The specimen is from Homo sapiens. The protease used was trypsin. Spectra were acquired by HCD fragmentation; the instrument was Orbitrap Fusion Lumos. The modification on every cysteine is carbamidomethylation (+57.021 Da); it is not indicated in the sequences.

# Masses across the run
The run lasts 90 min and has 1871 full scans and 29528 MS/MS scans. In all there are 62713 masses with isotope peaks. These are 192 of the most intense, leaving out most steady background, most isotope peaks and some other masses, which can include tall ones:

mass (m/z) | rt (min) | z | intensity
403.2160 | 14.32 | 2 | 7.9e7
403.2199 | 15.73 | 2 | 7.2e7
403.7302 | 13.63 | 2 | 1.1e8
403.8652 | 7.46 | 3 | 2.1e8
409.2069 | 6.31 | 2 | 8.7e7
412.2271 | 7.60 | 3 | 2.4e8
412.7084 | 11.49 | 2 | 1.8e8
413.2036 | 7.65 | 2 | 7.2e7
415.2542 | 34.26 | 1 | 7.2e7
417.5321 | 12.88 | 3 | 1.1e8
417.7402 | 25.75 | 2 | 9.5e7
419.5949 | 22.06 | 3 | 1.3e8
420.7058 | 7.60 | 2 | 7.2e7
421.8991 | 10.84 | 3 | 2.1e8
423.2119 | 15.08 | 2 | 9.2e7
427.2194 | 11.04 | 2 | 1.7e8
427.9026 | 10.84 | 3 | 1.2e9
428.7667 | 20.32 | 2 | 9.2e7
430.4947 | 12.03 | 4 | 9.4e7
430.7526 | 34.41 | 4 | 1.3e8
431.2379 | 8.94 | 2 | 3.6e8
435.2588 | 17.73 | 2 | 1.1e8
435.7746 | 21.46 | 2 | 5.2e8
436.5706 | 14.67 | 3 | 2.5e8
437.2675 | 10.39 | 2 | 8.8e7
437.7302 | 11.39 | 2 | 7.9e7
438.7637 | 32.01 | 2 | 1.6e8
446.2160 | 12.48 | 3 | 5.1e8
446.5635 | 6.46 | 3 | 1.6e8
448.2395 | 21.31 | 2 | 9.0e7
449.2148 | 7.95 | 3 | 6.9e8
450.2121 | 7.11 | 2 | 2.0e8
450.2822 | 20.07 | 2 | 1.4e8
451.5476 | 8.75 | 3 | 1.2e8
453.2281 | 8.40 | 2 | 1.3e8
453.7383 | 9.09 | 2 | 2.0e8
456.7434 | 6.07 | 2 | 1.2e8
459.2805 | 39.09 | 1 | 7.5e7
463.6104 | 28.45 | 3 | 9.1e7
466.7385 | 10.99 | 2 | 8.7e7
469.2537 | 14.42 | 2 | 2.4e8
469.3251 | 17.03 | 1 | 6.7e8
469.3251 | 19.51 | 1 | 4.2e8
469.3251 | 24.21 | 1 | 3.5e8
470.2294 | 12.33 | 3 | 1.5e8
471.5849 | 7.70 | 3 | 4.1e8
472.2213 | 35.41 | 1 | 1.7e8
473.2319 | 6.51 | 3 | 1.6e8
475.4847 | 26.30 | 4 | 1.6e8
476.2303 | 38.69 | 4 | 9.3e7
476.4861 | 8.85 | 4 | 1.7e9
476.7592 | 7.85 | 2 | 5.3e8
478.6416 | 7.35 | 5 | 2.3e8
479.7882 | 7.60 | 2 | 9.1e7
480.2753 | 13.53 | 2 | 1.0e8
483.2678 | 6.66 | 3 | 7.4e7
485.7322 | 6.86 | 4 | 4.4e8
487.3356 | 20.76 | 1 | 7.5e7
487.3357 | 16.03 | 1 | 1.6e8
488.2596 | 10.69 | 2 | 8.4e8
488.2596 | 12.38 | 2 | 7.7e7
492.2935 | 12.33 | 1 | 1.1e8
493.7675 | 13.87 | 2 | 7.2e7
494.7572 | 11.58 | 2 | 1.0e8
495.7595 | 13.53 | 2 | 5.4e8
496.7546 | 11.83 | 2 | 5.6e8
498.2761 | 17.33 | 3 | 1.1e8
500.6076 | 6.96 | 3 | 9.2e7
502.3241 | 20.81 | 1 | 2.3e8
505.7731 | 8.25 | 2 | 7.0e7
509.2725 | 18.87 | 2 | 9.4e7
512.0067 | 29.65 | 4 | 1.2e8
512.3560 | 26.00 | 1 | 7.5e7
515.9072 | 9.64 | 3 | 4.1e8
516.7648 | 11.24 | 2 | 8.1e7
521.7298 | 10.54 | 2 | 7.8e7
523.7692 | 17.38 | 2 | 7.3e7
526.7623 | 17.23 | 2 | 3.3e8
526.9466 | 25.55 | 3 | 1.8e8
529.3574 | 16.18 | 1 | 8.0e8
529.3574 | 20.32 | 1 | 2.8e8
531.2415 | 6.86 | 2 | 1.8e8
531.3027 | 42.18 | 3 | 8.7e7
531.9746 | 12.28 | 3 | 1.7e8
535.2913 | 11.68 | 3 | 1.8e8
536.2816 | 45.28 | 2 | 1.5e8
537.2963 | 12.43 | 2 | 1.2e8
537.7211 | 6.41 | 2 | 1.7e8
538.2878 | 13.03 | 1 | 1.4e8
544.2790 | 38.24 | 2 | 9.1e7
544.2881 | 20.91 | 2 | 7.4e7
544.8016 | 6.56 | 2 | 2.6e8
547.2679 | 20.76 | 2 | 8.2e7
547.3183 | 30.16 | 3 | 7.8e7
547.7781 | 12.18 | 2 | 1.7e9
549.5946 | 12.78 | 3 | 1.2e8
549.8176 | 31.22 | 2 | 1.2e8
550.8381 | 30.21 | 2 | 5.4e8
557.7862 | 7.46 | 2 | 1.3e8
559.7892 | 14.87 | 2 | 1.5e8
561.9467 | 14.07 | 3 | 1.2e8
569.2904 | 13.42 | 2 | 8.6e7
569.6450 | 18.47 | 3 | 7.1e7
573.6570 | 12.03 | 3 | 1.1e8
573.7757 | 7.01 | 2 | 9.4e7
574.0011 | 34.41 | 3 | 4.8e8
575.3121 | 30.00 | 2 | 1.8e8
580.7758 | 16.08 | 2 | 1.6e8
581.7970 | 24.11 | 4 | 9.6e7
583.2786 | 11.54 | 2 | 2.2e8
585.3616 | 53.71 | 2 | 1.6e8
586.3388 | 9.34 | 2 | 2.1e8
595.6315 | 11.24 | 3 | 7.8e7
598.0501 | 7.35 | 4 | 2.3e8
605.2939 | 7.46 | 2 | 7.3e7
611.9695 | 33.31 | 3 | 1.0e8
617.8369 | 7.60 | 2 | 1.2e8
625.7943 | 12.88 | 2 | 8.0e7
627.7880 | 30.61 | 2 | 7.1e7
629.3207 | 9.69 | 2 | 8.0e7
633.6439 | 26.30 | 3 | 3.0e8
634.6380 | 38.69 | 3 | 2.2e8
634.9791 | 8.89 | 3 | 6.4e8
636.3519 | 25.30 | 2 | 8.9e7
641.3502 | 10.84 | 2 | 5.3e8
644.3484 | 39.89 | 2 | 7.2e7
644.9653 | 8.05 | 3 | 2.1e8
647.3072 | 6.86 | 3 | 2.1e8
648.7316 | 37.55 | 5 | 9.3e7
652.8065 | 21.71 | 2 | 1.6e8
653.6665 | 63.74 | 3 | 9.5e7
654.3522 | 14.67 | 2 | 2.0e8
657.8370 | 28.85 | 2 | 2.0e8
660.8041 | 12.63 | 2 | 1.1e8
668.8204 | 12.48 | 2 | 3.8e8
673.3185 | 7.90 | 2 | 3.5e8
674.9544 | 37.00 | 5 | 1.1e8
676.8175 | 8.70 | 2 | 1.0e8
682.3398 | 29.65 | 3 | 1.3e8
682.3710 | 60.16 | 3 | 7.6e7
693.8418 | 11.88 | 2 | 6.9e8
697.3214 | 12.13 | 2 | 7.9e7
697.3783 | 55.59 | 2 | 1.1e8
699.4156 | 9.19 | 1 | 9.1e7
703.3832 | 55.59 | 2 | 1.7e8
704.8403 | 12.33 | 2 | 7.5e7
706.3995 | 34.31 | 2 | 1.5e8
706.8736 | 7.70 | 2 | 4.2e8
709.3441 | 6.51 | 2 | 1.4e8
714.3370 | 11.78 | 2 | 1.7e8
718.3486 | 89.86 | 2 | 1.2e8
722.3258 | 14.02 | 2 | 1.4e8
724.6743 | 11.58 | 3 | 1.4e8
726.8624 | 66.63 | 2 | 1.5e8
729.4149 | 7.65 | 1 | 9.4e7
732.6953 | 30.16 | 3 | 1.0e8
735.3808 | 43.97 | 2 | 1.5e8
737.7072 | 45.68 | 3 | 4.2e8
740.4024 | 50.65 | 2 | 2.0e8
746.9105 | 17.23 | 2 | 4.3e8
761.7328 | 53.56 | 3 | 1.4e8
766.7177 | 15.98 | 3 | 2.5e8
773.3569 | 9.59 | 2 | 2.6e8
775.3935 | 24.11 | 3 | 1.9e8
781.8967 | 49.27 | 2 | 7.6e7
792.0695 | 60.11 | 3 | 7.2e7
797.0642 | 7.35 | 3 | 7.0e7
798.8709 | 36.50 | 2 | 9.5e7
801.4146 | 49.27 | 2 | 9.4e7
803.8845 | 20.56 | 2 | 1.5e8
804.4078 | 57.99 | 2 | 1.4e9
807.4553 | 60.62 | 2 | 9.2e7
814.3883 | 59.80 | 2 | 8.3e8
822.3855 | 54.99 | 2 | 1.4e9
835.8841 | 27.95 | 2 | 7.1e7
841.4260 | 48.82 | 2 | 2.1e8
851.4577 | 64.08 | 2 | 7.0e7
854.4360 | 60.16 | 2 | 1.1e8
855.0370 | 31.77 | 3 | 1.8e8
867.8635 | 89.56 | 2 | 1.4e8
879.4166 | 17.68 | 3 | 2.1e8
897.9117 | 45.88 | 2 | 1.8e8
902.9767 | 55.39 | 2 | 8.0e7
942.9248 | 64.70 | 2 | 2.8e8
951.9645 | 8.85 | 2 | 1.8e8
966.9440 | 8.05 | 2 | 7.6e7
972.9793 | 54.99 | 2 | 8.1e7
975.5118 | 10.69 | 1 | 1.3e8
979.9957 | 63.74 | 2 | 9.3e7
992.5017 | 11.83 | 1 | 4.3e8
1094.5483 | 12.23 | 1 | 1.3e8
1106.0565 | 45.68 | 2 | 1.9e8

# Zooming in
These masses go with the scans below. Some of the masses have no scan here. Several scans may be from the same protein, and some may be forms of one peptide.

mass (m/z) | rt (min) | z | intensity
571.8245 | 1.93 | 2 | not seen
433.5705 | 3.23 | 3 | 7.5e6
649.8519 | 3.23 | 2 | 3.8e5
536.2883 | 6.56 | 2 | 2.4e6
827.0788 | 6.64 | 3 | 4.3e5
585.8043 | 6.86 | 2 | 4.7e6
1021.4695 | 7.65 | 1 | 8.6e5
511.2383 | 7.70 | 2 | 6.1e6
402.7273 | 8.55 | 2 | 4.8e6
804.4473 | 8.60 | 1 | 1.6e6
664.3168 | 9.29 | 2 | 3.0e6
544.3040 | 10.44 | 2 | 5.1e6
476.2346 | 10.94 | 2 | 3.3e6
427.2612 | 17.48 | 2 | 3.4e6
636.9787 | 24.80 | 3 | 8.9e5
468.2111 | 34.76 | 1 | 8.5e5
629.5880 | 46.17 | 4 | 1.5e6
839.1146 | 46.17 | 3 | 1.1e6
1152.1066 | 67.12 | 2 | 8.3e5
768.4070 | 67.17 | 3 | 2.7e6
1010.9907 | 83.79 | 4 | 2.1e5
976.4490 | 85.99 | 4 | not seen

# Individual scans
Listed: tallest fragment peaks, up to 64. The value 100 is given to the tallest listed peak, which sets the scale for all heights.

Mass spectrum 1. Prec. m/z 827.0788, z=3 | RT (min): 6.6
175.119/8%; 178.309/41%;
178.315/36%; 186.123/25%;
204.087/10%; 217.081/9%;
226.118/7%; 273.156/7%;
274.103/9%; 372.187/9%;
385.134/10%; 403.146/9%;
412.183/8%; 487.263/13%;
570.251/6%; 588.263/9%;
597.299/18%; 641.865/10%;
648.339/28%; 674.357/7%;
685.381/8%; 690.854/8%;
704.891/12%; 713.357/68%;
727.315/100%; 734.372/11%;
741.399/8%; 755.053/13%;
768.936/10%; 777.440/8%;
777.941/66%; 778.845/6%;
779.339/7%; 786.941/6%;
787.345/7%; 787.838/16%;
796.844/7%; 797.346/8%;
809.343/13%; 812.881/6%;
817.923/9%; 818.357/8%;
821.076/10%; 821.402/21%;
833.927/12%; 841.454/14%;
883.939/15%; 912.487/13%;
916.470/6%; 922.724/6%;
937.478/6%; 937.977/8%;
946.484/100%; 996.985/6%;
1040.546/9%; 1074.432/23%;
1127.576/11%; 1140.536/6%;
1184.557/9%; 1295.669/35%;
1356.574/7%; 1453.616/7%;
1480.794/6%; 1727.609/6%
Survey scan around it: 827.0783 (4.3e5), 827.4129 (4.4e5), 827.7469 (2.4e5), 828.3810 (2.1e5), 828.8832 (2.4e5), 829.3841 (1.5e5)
Candidates, best first:
1. SEGEGKPQGEGKPASQAKPESQPR, probability 99%
Assigned peaks: 175.12 = y1, 487.26 = y4, 713.36 = y6, 841.45 = y7, 912.49 = y8, 1040.55 = y9, 1127.58 = y10, 1295.67 = y12, 648.34 = y12^2, 1480.79 = y14, 833.93 = y16^2, 946.48 = y18^2, 755.05 = y22^3, 217.08 = b2, 274.10 = b3, 403.15 = b4, 588.26 = b6, 1184.56 = b12, 883.94 = b18^2, 996.99 = b20^2, 937.48 = y18-H2O^2, 937.98 = y18-NH3^2, 385.13 = b4-H2O, 570.25 = b6-H2O, 821.08 = prec-H2O^3, 821.40 = prec-NH3^3, 186.12 = int GK, 226.12 = int PQ, 372.19 = int GEGK, 412.18 = int PQGE, 597.30 = int PQGEGK

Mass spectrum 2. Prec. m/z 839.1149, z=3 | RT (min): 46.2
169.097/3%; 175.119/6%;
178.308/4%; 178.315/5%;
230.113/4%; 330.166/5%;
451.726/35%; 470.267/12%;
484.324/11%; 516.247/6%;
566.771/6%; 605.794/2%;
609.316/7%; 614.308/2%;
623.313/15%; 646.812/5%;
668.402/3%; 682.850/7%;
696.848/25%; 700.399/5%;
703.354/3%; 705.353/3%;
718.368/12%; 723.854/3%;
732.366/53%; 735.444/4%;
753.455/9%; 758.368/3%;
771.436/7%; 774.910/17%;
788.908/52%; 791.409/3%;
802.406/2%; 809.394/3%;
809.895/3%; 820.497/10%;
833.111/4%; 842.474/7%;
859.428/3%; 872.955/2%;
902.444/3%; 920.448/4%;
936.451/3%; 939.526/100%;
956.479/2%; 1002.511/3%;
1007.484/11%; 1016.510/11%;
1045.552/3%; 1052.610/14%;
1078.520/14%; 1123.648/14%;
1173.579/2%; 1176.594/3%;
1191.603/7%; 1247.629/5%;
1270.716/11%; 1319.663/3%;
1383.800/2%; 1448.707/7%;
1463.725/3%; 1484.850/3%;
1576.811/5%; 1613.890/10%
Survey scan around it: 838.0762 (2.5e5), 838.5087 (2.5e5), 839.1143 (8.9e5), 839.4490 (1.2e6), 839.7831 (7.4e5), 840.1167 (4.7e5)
Candidates, best first:
1. RRGSSGSVDETLFALPAASEPVIR, probability 99%
Assigned peaks: 175.12 = y1, 484.32 = y4, 700.40 = y6, 771.44 = y7, 842.47 = y8, 939.53 = y9, 470.27 = y9^2, 1052.61 = y10, 1123.65 = y11, 1270.72 = y12, 1383.80 = y13, 1484.85 = y14, 1613.89 = y15, 902.44 = b9, 451.73 = b9^2, 516.25 = b10^2, 566.77 = b11^2, 623.31 = b12^2, 696.85 = b13^2, 1463.73 = b14, 732.37 = b14^2, 1576.81 = b15, 788.91 = b15^2, 872.96 = b17^2, 1016.51 = b20^2, 614.31 = b12-H2O^2, 723.85 = b14-NH3^2, 833.11 = prec-H2O^3, 169.10 = int PA, 230.11 = int AAS

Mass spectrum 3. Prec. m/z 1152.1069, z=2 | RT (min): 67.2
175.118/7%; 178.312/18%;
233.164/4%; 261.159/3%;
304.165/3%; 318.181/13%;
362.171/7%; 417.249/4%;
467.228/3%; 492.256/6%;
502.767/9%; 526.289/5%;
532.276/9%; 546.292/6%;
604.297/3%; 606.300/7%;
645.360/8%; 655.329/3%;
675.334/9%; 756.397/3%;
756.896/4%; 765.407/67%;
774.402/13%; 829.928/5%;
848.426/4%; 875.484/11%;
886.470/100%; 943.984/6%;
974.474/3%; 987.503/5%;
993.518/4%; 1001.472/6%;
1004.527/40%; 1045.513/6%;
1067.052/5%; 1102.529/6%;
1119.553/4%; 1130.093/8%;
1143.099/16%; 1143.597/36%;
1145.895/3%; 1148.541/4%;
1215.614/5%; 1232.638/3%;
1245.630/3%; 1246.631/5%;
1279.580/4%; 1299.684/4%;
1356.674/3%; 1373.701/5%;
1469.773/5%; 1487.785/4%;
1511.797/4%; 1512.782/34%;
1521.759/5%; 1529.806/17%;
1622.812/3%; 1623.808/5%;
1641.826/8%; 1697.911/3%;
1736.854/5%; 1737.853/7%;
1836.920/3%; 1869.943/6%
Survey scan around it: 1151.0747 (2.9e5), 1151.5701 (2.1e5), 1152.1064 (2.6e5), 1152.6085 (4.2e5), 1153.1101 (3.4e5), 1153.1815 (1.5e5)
Candidates, best first:
1. AVFVDLEPTVIDEIRNGPYR, probability 99%
Assigned peaks: 175.12 = y1, 492.26 = y4, 606.30 = y5, 875.48 = y7, 1004.53 = y8, 1119.55 = y9, 1232.64 = y10, 1529.81 = y13, 765.41 = y13^2, 829.93 = y14^2, 886.47 = y15^2, 943.98 = y16^2, 993.52 = y17^2, 1067.05 = y18^2, 318.18 = b3, 417.25 = b4, 532.28 = b5, 645.36 = b6, 774.40 = b7, 1299.68 = b12, 1697.91 = b15, 987.50 = y8-NH3, 1102.53 = y9-NH3, 1215.61 = y10-NH3, 1511.80 = y13-H2O, 1512.78 = y13-NH3, 756.90 = y13-NH3^2, 1641.83 = y14-NH3, 1869.94 = y16-NH3, 756.40 = b7-H2O, 1143.10 = prec-H2O^2, 1143.60 = prec-NH3^2, 362.17 = int FVD, 526.29 = int PTVID, 655.33 = int PTVIDE

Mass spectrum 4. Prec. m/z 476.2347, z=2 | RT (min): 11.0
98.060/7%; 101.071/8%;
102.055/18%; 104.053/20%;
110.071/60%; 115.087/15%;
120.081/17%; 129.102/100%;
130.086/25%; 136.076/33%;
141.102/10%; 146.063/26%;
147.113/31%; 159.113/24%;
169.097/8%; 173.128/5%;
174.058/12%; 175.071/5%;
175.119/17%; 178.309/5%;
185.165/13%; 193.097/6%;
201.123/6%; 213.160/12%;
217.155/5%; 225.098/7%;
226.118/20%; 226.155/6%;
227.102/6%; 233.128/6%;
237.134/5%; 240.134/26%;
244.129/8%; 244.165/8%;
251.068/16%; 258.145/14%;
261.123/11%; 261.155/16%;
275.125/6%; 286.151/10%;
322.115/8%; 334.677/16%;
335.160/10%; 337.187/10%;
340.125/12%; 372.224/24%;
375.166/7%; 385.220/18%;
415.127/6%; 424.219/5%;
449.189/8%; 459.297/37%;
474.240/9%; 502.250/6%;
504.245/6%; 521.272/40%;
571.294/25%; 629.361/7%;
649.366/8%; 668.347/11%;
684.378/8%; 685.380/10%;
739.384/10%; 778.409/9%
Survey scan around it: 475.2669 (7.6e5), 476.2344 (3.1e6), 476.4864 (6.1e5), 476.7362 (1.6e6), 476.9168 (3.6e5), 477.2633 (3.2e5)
Candidates, best first:
1. [Acetyl]-MEKPYNK, probability 99%
Assigned peaks: 147.11 = y1, 261.16 = y2, 424.22 = y3, 521.27 = y4, 649.37 = y5, 778.41 = y6, 174.06 = b1, 129.10 = y1-H2O, 130.09 = y1-NH3, 244.13 = y2-NH3, 504.25 = y4-NH3, 146.06 = a1, 375.17 = int PYN, 102.06 = Imm-E, 104.05 = Imm-M, 136.08 = Imm-Y

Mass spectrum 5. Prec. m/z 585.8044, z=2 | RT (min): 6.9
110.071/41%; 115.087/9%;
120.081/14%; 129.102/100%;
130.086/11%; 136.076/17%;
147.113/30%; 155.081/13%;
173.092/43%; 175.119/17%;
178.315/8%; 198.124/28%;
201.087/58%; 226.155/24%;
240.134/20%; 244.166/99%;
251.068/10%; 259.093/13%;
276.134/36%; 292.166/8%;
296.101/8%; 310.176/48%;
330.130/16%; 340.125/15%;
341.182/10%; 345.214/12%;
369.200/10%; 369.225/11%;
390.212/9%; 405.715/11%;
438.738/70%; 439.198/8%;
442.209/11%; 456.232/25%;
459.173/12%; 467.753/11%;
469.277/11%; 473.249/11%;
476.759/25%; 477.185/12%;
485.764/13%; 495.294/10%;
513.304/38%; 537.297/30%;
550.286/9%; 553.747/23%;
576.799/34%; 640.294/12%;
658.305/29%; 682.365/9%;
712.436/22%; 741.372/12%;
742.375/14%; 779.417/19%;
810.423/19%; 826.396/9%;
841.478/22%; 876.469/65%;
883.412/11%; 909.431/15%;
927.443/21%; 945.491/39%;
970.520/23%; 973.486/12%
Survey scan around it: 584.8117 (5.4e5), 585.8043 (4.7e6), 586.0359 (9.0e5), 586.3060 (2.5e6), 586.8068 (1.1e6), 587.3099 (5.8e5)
Candidates, best first:
1. AEEEKAPATPK, probability 99%
Assigned peaks: 147.11 = y1, 244.17 = y2, 345.21 = y3, 513.30 = y5, 712.44 = y7, 841.48 = y8, 970.52 = y9, 485.76 = y9^2, 550.29 = y10^2, 201.09 = b2, 330.13 = b3, 459.17 = b4, 658.31 = b6, 826.40 = b8, 927.44 = b9, 129.10 = y1-H2O, 130.09 = y1-NH3, 226.16 = y2-H2O, 495.29 = y5-H2O, 476.76 = y9-H2O^2, 640.29 = b6-H2O, 909.43 = b9-H2O, 173.09 = a2, 576.80 = prec-H2O^2, 240.13 = int APA, 341.18 = int APAT

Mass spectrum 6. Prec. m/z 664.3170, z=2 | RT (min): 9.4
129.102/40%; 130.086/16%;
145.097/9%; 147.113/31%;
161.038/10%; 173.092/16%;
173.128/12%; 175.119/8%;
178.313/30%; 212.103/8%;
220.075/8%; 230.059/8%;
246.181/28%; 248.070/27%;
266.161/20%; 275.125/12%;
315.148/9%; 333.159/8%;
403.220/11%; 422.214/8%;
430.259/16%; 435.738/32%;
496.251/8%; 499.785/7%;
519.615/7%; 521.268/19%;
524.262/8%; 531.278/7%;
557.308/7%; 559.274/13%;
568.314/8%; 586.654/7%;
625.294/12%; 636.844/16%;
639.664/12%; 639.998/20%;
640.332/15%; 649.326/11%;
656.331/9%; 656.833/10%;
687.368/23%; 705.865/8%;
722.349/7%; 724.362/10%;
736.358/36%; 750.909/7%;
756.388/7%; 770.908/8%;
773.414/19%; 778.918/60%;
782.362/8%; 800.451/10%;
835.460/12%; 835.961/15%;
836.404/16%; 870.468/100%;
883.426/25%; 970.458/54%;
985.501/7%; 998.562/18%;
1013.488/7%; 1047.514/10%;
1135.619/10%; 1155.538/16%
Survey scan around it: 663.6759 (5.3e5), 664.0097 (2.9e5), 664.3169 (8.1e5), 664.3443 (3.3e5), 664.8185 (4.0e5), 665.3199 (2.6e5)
Candidates, best first:
1. ATGQSFSQGTTSR, probability 99%
Assigned peaks: 175.12 = y1, 521.27 = y5, 649.33 = y6, 736.36 = y7, 883.43 = y8, 970.46 = y9, 1155.54 = y11, 173.09 = b2, 212.10 = b3-H2O, 145.10 = a2

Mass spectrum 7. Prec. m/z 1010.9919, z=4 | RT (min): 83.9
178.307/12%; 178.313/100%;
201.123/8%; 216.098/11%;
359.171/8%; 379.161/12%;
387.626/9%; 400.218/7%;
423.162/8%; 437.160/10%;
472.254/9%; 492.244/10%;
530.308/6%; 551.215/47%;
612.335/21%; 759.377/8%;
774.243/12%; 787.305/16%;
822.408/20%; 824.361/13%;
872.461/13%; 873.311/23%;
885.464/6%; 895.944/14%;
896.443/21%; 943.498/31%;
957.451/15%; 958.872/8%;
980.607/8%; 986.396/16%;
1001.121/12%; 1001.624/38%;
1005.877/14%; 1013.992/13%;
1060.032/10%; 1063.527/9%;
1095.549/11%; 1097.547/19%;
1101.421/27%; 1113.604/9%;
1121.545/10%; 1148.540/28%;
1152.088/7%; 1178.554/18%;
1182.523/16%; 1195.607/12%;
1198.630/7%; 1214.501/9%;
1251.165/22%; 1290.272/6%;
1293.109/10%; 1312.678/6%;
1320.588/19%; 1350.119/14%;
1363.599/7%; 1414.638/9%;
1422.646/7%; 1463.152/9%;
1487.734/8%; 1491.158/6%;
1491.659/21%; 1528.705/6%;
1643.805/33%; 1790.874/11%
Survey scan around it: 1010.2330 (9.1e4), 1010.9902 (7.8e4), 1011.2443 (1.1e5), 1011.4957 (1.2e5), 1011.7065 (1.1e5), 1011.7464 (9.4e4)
Candidates, best first:
1. SGAYITCAPFNPAATESIATNIFPLLGDPTSENKTDEK, probability 90%
Assigned peaks: 1148.54 = y10, 1320.59 = y12, 1643.81 = y15, 822.41 = y15^2, 1790.87 = y16, 895.94 = y16^2, 1060.03 = y19^2, 1095.55 = y20^2, 1152.09 = y21^2, 1195.61 = y22^2, 216.10 = b3, 379.16 = b4, 492.24 = b5, 824.36 = b8, 1182.52 = b11, 359.17 = y6-NH3^2, 400.22 = int IATN, 472.25 = int NIFP, 896.44 = y16^2+i

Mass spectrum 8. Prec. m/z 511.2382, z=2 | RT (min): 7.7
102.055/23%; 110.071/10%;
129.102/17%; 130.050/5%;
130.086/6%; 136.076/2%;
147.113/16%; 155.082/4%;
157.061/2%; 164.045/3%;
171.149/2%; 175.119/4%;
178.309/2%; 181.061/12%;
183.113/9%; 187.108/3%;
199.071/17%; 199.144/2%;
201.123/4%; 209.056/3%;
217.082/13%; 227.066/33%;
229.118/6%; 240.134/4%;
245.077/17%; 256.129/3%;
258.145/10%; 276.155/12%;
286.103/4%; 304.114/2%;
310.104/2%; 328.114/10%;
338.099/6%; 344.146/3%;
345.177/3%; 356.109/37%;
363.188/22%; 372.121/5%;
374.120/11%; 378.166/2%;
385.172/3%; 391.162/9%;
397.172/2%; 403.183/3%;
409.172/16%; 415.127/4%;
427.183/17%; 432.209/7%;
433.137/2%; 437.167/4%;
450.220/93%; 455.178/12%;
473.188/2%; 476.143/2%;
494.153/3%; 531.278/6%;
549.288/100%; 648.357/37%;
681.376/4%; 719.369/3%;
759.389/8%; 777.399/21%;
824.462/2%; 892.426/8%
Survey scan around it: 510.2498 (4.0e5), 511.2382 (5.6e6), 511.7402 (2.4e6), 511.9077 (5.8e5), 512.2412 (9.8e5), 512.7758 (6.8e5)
Candidates, best first:
1. EDEVVSSEK, probability 99%
Assigned peaks: 147.11 = y1, 276.16 = y2, 363.19 = y3, 450.22 = y4, 549.29 = y5, 648.36 = y6, 777.40 = y7, 892.43 = y8, 245.08 = b2, 374.12 = b3, 473.19 = b4, 129.10 = y1-H2O, 130.09 = y1-NH3, 258.15 = y2-H2O, 345.18 = y3-H2O, 432.21 = y4-H2O, 531.28 = y5-H2O, 759.39 = y7-H2O, 227.07 = b2-H2O, 356.11 = b3-H2O, 455.18 = b4-H2O, 102.06 = a1, 217.08 = a2, 171.15 = int VV-CO, 187.11 = int VS, 199.14 = int VV, 201.12 = int EV-CO, 229.12 = int EV, 286.10 = int SSE-H2O, 304.11 = int SSE, 344.15 = int DEV, 403.18 = int VSSE

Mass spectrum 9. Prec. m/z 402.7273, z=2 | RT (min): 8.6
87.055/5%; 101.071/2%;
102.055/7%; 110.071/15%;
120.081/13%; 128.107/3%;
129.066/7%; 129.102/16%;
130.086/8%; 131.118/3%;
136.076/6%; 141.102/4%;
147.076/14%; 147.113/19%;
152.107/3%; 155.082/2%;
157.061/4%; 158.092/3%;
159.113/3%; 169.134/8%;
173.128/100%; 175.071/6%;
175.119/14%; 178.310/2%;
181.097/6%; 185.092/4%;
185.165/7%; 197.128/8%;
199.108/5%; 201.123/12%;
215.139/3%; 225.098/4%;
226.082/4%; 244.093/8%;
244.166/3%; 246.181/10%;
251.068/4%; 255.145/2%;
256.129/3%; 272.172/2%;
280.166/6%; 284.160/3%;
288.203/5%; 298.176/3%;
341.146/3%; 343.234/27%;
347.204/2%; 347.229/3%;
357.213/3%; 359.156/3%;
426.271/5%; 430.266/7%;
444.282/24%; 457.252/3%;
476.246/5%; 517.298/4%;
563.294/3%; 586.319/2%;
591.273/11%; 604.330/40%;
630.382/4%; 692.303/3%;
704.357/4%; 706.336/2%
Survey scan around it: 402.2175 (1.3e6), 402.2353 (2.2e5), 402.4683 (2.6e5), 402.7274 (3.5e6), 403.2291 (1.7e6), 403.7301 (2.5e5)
Candidates, best first:
1. SLSSSPVK, probability 99%
Assigned peaks: 147.11 = y1, 246.18 = y2, 343.23 = y3, 430.27 = y4, 517.30 = y5, 604.33 = y6, 201.12 = b2, 129.10 = y1-H2O, 130.09 = y1-NH3, 586.32 = y6-H2O, 173.13 = a2, 147.08 = int SS-CO, 157.06 = int SS-H2O, 169.13 = int PV-CO, 175.07 = int SS, 185.09 = int SP, 197.13 = int PV, 284.16 = int SPV, 359.16 = int SSSP

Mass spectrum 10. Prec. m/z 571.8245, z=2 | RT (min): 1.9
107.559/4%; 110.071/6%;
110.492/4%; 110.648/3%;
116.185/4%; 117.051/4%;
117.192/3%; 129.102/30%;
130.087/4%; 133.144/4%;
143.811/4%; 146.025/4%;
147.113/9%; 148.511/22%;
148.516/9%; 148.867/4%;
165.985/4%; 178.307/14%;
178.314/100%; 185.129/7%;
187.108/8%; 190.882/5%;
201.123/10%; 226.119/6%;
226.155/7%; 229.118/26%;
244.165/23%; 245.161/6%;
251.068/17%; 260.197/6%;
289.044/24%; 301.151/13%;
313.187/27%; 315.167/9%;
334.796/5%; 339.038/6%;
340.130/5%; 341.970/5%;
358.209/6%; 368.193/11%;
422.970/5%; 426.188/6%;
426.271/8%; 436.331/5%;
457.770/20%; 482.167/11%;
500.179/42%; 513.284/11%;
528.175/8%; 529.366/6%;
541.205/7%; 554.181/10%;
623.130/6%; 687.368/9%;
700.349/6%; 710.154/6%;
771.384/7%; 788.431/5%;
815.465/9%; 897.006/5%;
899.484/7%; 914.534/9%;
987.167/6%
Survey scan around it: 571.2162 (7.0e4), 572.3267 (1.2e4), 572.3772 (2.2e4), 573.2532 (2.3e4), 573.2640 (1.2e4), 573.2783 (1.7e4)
Candidates, best first:
1. VEVKEDAKPK, probability 99%
Assigned peaks: 147.11 = y1, 244.17 = y2, 687.37 = y6, 815.47 = y7, 914.53 = y8, 457.77 = y8^2, 229.12 = b2, 700.35 = b6, 771.38 = b7, 899.48 = b8, 129.10 = y1-H2O, 130.09 = y1-NH3, 226.16 = y2-H2O, 426.27 = y4-NH3, 513.28 = y9-H2O^2, 201.12 = a2, 315.17 = int DAK

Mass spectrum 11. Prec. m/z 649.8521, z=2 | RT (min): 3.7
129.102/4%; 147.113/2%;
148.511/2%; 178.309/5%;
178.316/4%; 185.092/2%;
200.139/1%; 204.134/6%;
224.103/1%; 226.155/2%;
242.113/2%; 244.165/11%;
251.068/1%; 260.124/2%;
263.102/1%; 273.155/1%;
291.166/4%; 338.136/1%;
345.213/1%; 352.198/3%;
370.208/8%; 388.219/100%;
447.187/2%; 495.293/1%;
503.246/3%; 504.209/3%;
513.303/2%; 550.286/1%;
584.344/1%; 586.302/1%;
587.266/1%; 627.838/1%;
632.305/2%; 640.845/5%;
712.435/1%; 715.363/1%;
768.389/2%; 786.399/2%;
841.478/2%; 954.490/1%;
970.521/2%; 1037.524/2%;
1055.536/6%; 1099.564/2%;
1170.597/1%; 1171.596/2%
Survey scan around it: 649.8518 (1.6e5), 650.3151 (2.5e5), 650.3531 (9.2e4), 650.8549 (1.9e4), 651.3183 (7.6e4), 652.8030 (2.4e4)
Compared with scan 5, this peptide measures about 128.10 Da heavier. Recurring here: that scan's y1, y2, y3, y5, y7, y8, y9 and y10^2. Shifted by that mass: scan 5's b4 to 587.27 (b5 here), b6 to 786.40 (b7 here), b8 to 954.49 (b9 here), b9 to 1055.54 (b10 here).
Candidates, best first:
1. KAEEEKAPATPK, probability 99%
Assigned peaks: 147.11 = y1, 244.17 = y2, 345.21 = y3, 513.30 = y5, 584.34 = y6, 712.44 = y7, 841.48 = y8, 970.52 = y9, 1099.56 = y10, 550.29 = y10^2, 1170.60 = y11, 200.14 = b2, 587.27 = b5, 715.36 = b6, 786.40 = b7, 954.49 = b9, 1055.54 = b10, 129.10 = y1-H2O, 226.16 = y2-H2O, 495.29 = y5-H2O, 768.39 = b7-H2O, 1037.52 = b10-H2O, 640.85 = prec-H2O^2, 1171.60 = y11+i

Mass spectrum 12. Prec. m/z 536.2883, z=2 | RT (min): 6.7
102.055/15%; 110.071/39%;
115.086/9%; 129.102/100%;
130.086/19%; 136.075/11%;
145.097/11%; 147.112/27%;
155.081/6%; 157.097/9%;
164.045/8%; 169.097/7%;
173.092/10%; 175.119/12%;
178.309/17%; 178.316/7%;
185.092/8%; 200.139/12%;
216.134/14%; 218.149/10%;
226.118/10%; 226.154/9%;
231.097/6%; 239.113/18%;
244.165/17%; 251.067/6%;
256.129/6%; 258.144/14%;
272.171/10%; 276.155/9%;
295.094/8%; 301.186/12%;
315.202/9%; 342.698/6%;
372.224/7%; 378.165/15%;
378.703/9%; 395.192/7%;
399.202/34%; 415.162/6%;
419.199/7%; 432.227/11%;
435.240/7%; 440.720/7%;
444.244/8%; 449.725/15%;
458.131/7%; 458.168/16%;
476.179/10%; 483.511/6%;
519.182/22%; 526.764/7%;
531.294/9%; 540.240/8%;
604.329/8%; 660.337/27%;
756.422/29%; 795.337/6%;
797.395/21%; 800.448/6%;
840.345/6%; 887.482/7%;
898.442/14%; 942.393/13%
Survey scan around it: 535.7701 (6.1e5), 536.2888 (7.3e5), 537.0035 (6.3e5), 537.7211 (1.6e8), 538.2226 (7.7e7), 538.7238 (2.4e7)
Candidates, best first:
1. SPAEVKSPEK, probability 90%
Assigned peaks: 147.11 = y1, 276.16 = y2, 887.48 = y8, 444.24 = y8^2, 185.09 = b2, 256.13 = b3, 129.10 = y1-H2O, 130.09 = y1-NH3, 258.14 = y2-H2O, 435.24 = y8-H2O^2, 157.10 = a2, 102.06 = Imm-E

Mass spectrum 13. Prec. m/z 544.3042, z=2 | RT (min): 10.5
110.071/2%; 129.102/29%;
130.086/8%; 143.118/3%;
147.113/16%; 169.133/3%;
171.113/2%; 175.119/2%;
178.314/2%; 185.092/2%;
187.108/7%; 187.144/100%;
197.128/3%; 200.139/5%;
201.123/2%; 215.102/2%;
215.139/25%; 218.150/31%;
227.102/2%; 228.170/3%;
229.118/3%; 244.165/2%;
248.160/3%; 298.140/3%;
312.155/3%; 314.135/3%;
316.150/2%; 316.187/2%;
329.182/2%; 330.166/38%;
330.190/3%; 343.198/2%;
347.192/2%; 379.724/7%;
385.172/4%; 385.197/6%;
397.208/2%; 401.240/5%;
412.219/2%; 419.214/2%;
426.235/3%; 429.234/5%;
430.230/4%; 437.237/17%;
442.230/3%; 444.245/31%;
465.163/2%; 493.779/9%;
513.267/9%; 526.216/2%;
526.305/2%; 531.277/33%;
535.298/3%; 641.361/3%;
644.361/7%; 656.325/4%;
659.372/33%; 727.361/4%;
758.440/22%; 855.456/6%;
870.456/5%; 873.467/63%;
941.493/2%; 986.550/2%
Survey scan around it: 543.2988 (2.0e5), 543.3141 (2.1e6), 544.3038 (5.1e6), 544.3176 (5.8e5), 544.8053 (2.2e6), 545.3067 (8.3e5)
Candidates, best first:
1. TLDVKSPEAK, probability 99%
Assigned peaks: 147.11 = y1, 218.15 = y2, 347.19 = y3, 444.25 = y4, 531.28 = y5, 659.37 = y6, 330.19 = y6^2, 758.44 = y7, 379.72 = y7^2, 873.47 = y8, 437.24 = y8^2, 986.55 = y9, 493.78 = y9^2, 215.14 = b2, 330.17 = b3, 429.23 = b4, 644.36 = b6, 870.46 = b8, 941.49 = b9, 129.10 = y1-H2O, 130.09 = y1-NH3, 200.14 = y2-H2O, 201.12 = y2-NH3, 329.18 = y3-H2O, 426.24 = y4-H2O, 513.27 = y5-H2O, 641.36 = y6-H2O, 855.46 = y8-H2O, 197.13 = b2-H2O, 312.16 = b3-H2O, 187.14 = a2, 401.24 = a4, 535.30 = prec-H2O^2, 185.09 = int SP, 187.11 = int DV-CO, 215.10 = int DV, 227.10 = int PE, 228.17 = int VK, 229.12 = int LD, 298.14 = int PEA, 314.14 = int SPE, 343.20 = int DVK, 385.17 = int SPEA, 430.23 = int DVKS, 442.23 = int KSPE

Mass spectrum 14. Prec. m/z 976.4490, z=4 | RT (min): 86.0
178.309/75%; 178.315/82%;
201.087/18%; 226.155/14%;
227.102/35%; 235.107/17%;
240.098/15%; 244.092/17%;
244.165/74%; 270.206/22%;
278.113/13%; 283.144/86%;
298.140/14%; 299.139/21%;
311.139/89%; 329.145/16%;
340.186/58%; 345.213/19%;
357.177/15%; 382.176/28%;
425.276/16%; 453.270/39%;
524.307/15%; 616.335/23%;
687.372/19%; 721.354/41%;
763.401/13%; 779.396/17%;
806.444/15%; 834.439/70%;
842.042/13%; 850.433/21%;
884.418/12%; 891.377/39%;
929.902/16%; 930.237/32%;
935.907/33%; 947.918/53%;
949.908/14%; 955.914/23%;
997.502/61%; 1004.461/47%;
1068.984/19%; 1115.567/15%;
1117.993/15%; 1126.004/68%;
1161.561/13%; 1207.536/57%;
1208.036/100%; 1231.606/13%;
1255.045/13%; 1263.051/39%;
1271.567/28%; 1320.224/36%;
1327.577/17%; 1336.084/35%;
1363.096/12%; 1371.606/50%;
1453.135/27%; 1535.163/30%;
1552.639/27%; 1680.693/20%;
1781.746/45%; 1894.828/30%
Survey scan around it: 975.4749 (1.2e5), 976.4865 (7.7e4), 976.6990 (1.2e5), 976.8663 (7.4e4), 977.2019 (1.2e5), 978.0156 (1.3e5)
Candidates, best first: none found

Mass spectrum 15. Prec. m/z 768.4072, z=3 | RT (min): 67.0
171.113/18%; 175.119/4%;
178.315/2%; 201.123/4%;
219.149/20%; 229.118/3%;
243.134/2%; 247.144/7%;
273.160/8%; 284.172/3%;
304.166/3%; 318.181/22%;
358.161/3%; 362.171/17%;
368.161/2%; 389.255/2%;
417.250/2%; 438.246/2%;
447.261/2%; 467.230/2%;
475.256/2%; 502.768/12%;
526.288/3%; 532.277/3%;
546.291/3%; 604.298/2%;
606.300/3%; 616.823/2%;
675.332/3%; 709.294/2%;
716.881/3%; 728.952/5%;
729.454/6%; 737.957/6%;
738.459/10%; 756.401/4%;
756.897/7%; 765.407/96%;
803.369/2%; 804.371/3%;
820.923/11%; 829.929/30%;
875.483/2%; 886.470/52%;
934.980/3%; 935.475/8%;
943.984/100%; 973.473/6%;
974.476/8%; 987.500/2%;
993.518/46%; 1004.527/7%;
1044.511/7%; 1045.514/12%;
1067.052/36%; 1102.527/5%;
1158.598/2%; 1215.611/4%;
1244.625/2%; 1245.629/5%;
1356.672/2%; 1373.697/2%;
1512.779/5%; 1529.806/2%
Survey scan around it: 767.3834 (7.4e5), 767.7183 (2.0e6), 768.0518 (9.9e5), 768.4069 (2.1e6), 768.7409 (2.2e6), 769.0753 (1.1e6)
The same neutral mass as scan 3, in a different charge state and at about the same time. Recurring here: scan 3's y8, y13, y13^2, y14^2, y15^2, y16^2, y17^2 and y18^2.
Candidates, best first:
1. AVFVDLEPTVIDEIRNGPYR, probability 99%
Assigned peaks: 175.12 = y1, 606.30 = y5, 875.48 = y7, 438.25 = y7^2, 1004.53 = y8, 502.77 = y8^2, 616.82 = y10^2, 716.88 = y12^2, 1529.81 = y13, 765.41 = y13^2, 829.93 = y14^2, 886.47 = y15^2, 943.98 = y16^2, 993.52 = y17^2, 1067.05 = y18^2, 171.11 = b2, 318.18 = b3, 417.25 = b4, 532.28 = b5, 987.50 = y8-NH3, 1102.53 = y9-NH3, 1215.61 = y10-NH3, 1512.78 = y13-NH3, 756.90 = y13-NH3^2, 820.92 = y14-H2O^2, 935.48 = y16-NH3^2, 389.26 = a4, 201.12 = int TV, 219.15 = int VF-CO, 229.12 = int DL, 243.13 = int LE, 247.14 = int VF, 358.16 = int DLE, 362.17 = int FVD, 475.26 = int FVDL, 526.29 = int PTVID
Another precursor seems to contribute: VGFYVNTFQSIAGLEENFHK, 3+, precursor 767.38. Ions: 284.17 = y2, 304.17 = b3, 467.23 = b4, 803.37 = y6, 973.47 = y8, 1044.51 = y9, 1244.63 = y11

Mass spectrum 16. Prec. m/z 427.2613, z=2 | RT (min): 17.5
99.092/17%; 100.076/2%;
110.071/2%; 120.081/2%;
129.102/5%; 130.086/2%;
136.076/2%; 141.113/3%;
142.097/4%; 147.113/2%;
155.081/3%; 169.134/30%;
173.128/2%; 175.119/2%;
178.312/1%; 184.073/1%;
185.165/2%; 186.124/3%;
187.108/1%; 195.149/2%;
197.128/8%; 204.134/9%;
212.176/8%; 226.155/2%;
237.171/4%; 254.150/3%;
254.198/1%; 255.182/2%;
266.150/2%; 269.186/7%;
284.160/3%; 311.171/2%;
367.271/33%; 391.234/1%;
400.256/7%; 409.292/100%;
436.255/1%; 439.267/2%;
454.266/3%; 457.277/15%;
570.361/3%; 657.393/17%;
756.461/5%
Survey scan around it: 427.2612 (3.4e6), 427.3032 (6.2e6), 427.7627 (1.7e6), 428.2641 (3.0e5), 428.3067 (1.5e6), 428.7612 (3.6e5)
Candidates, best first:
1. VPKGPEVK, probability 35%
Assigned peaks: 147.11 = y1, 657.39 = y6, 197.13 = b2, 129.10 = y1-H2O, 130.09 = y1-NH3, 454.27 = y4-H2O, 169.13 = a2

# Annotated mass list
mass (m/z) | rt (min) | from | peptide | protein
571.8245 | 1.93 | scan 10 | VEVKEDAKPK | NEFH
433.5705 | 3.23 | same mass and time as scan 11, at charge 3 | KAEEEKAPATPK | NEFH
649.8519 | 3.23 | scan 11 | KAEEEKAPATPK | NEFH
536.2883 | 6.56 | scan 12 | SPAEVKSPEK | NEFH
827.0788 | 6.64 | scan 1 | SEGEGKPQGEGKPASQAKPESQPR | TCEAL3
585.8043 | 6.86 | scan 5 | AEEEKAPATPK | NEFH
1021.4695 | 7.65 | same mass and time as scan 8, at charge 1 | EDEVVSSEK | RTN4
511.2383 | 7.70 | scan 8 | EDEVVSSEK | RTN4
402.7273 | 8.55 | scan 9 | SLSSSPVK | CDC42EP4
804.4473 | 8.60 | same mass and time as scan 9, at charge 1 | SLSSSPVK | CDC42EP4
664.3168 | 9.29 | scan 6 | ATGQSFSQGTTSR | CTNND2
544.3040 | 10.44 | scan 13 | TLDVKSPEAK | NEFH
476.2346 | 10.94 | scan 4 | [Acetyl]-MEKPYNK | TCEAL3 (or a close relative)
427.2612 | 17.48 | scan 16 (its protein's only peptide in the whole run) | VPKGPEVK (only a guess) | PRX, if the peptide is right (rests on one peptide)
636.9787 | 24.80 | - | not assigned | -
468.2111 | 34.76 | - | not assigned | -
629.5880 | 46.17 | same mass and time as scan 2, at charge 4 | RRGSSGSVDETLFALPAASEPVIR | RTN4
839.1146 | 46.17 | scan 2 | RRGSSGSVDETLFALPAASEPVIR | RTN4
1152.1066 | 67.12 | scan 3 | AVFVDLEPTVIDEIRNGPYR | TUBA4A
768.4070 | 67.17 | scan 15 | AVFVDLEPTVIDEIRNGPYR | TUBA4A
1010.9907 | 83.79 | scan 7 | SGAYITCAPFNPAATESIATNIFPLLGDPTSENKTDEK | RTN4
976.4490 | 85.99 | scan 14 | not assigned | -

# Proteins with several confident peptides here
- Scans 1 and 4: 2 peptides of Transcription elongation factor A protein-like 3 (TCEAL3, Q969E4). These scans cover residues 1-7 and 72-95 of its 200 residues. 1 of the peptides could also come from a close relative.
- Scans 2, 7 and 8: 3 peptides of Reticulon-4 (RTN4, Q9NQC3). These scans cover residues 178-201, 356-364 and 458-495 of its 1192 residues.
- Scans 5, 10, 11, 12 and 13: 5 peptides of Neurofilament heavy polypeptide (NEFH, P12036). These scans cover residues 540-549, 758-767, 841-852 and 914-923 of its 1020 residues.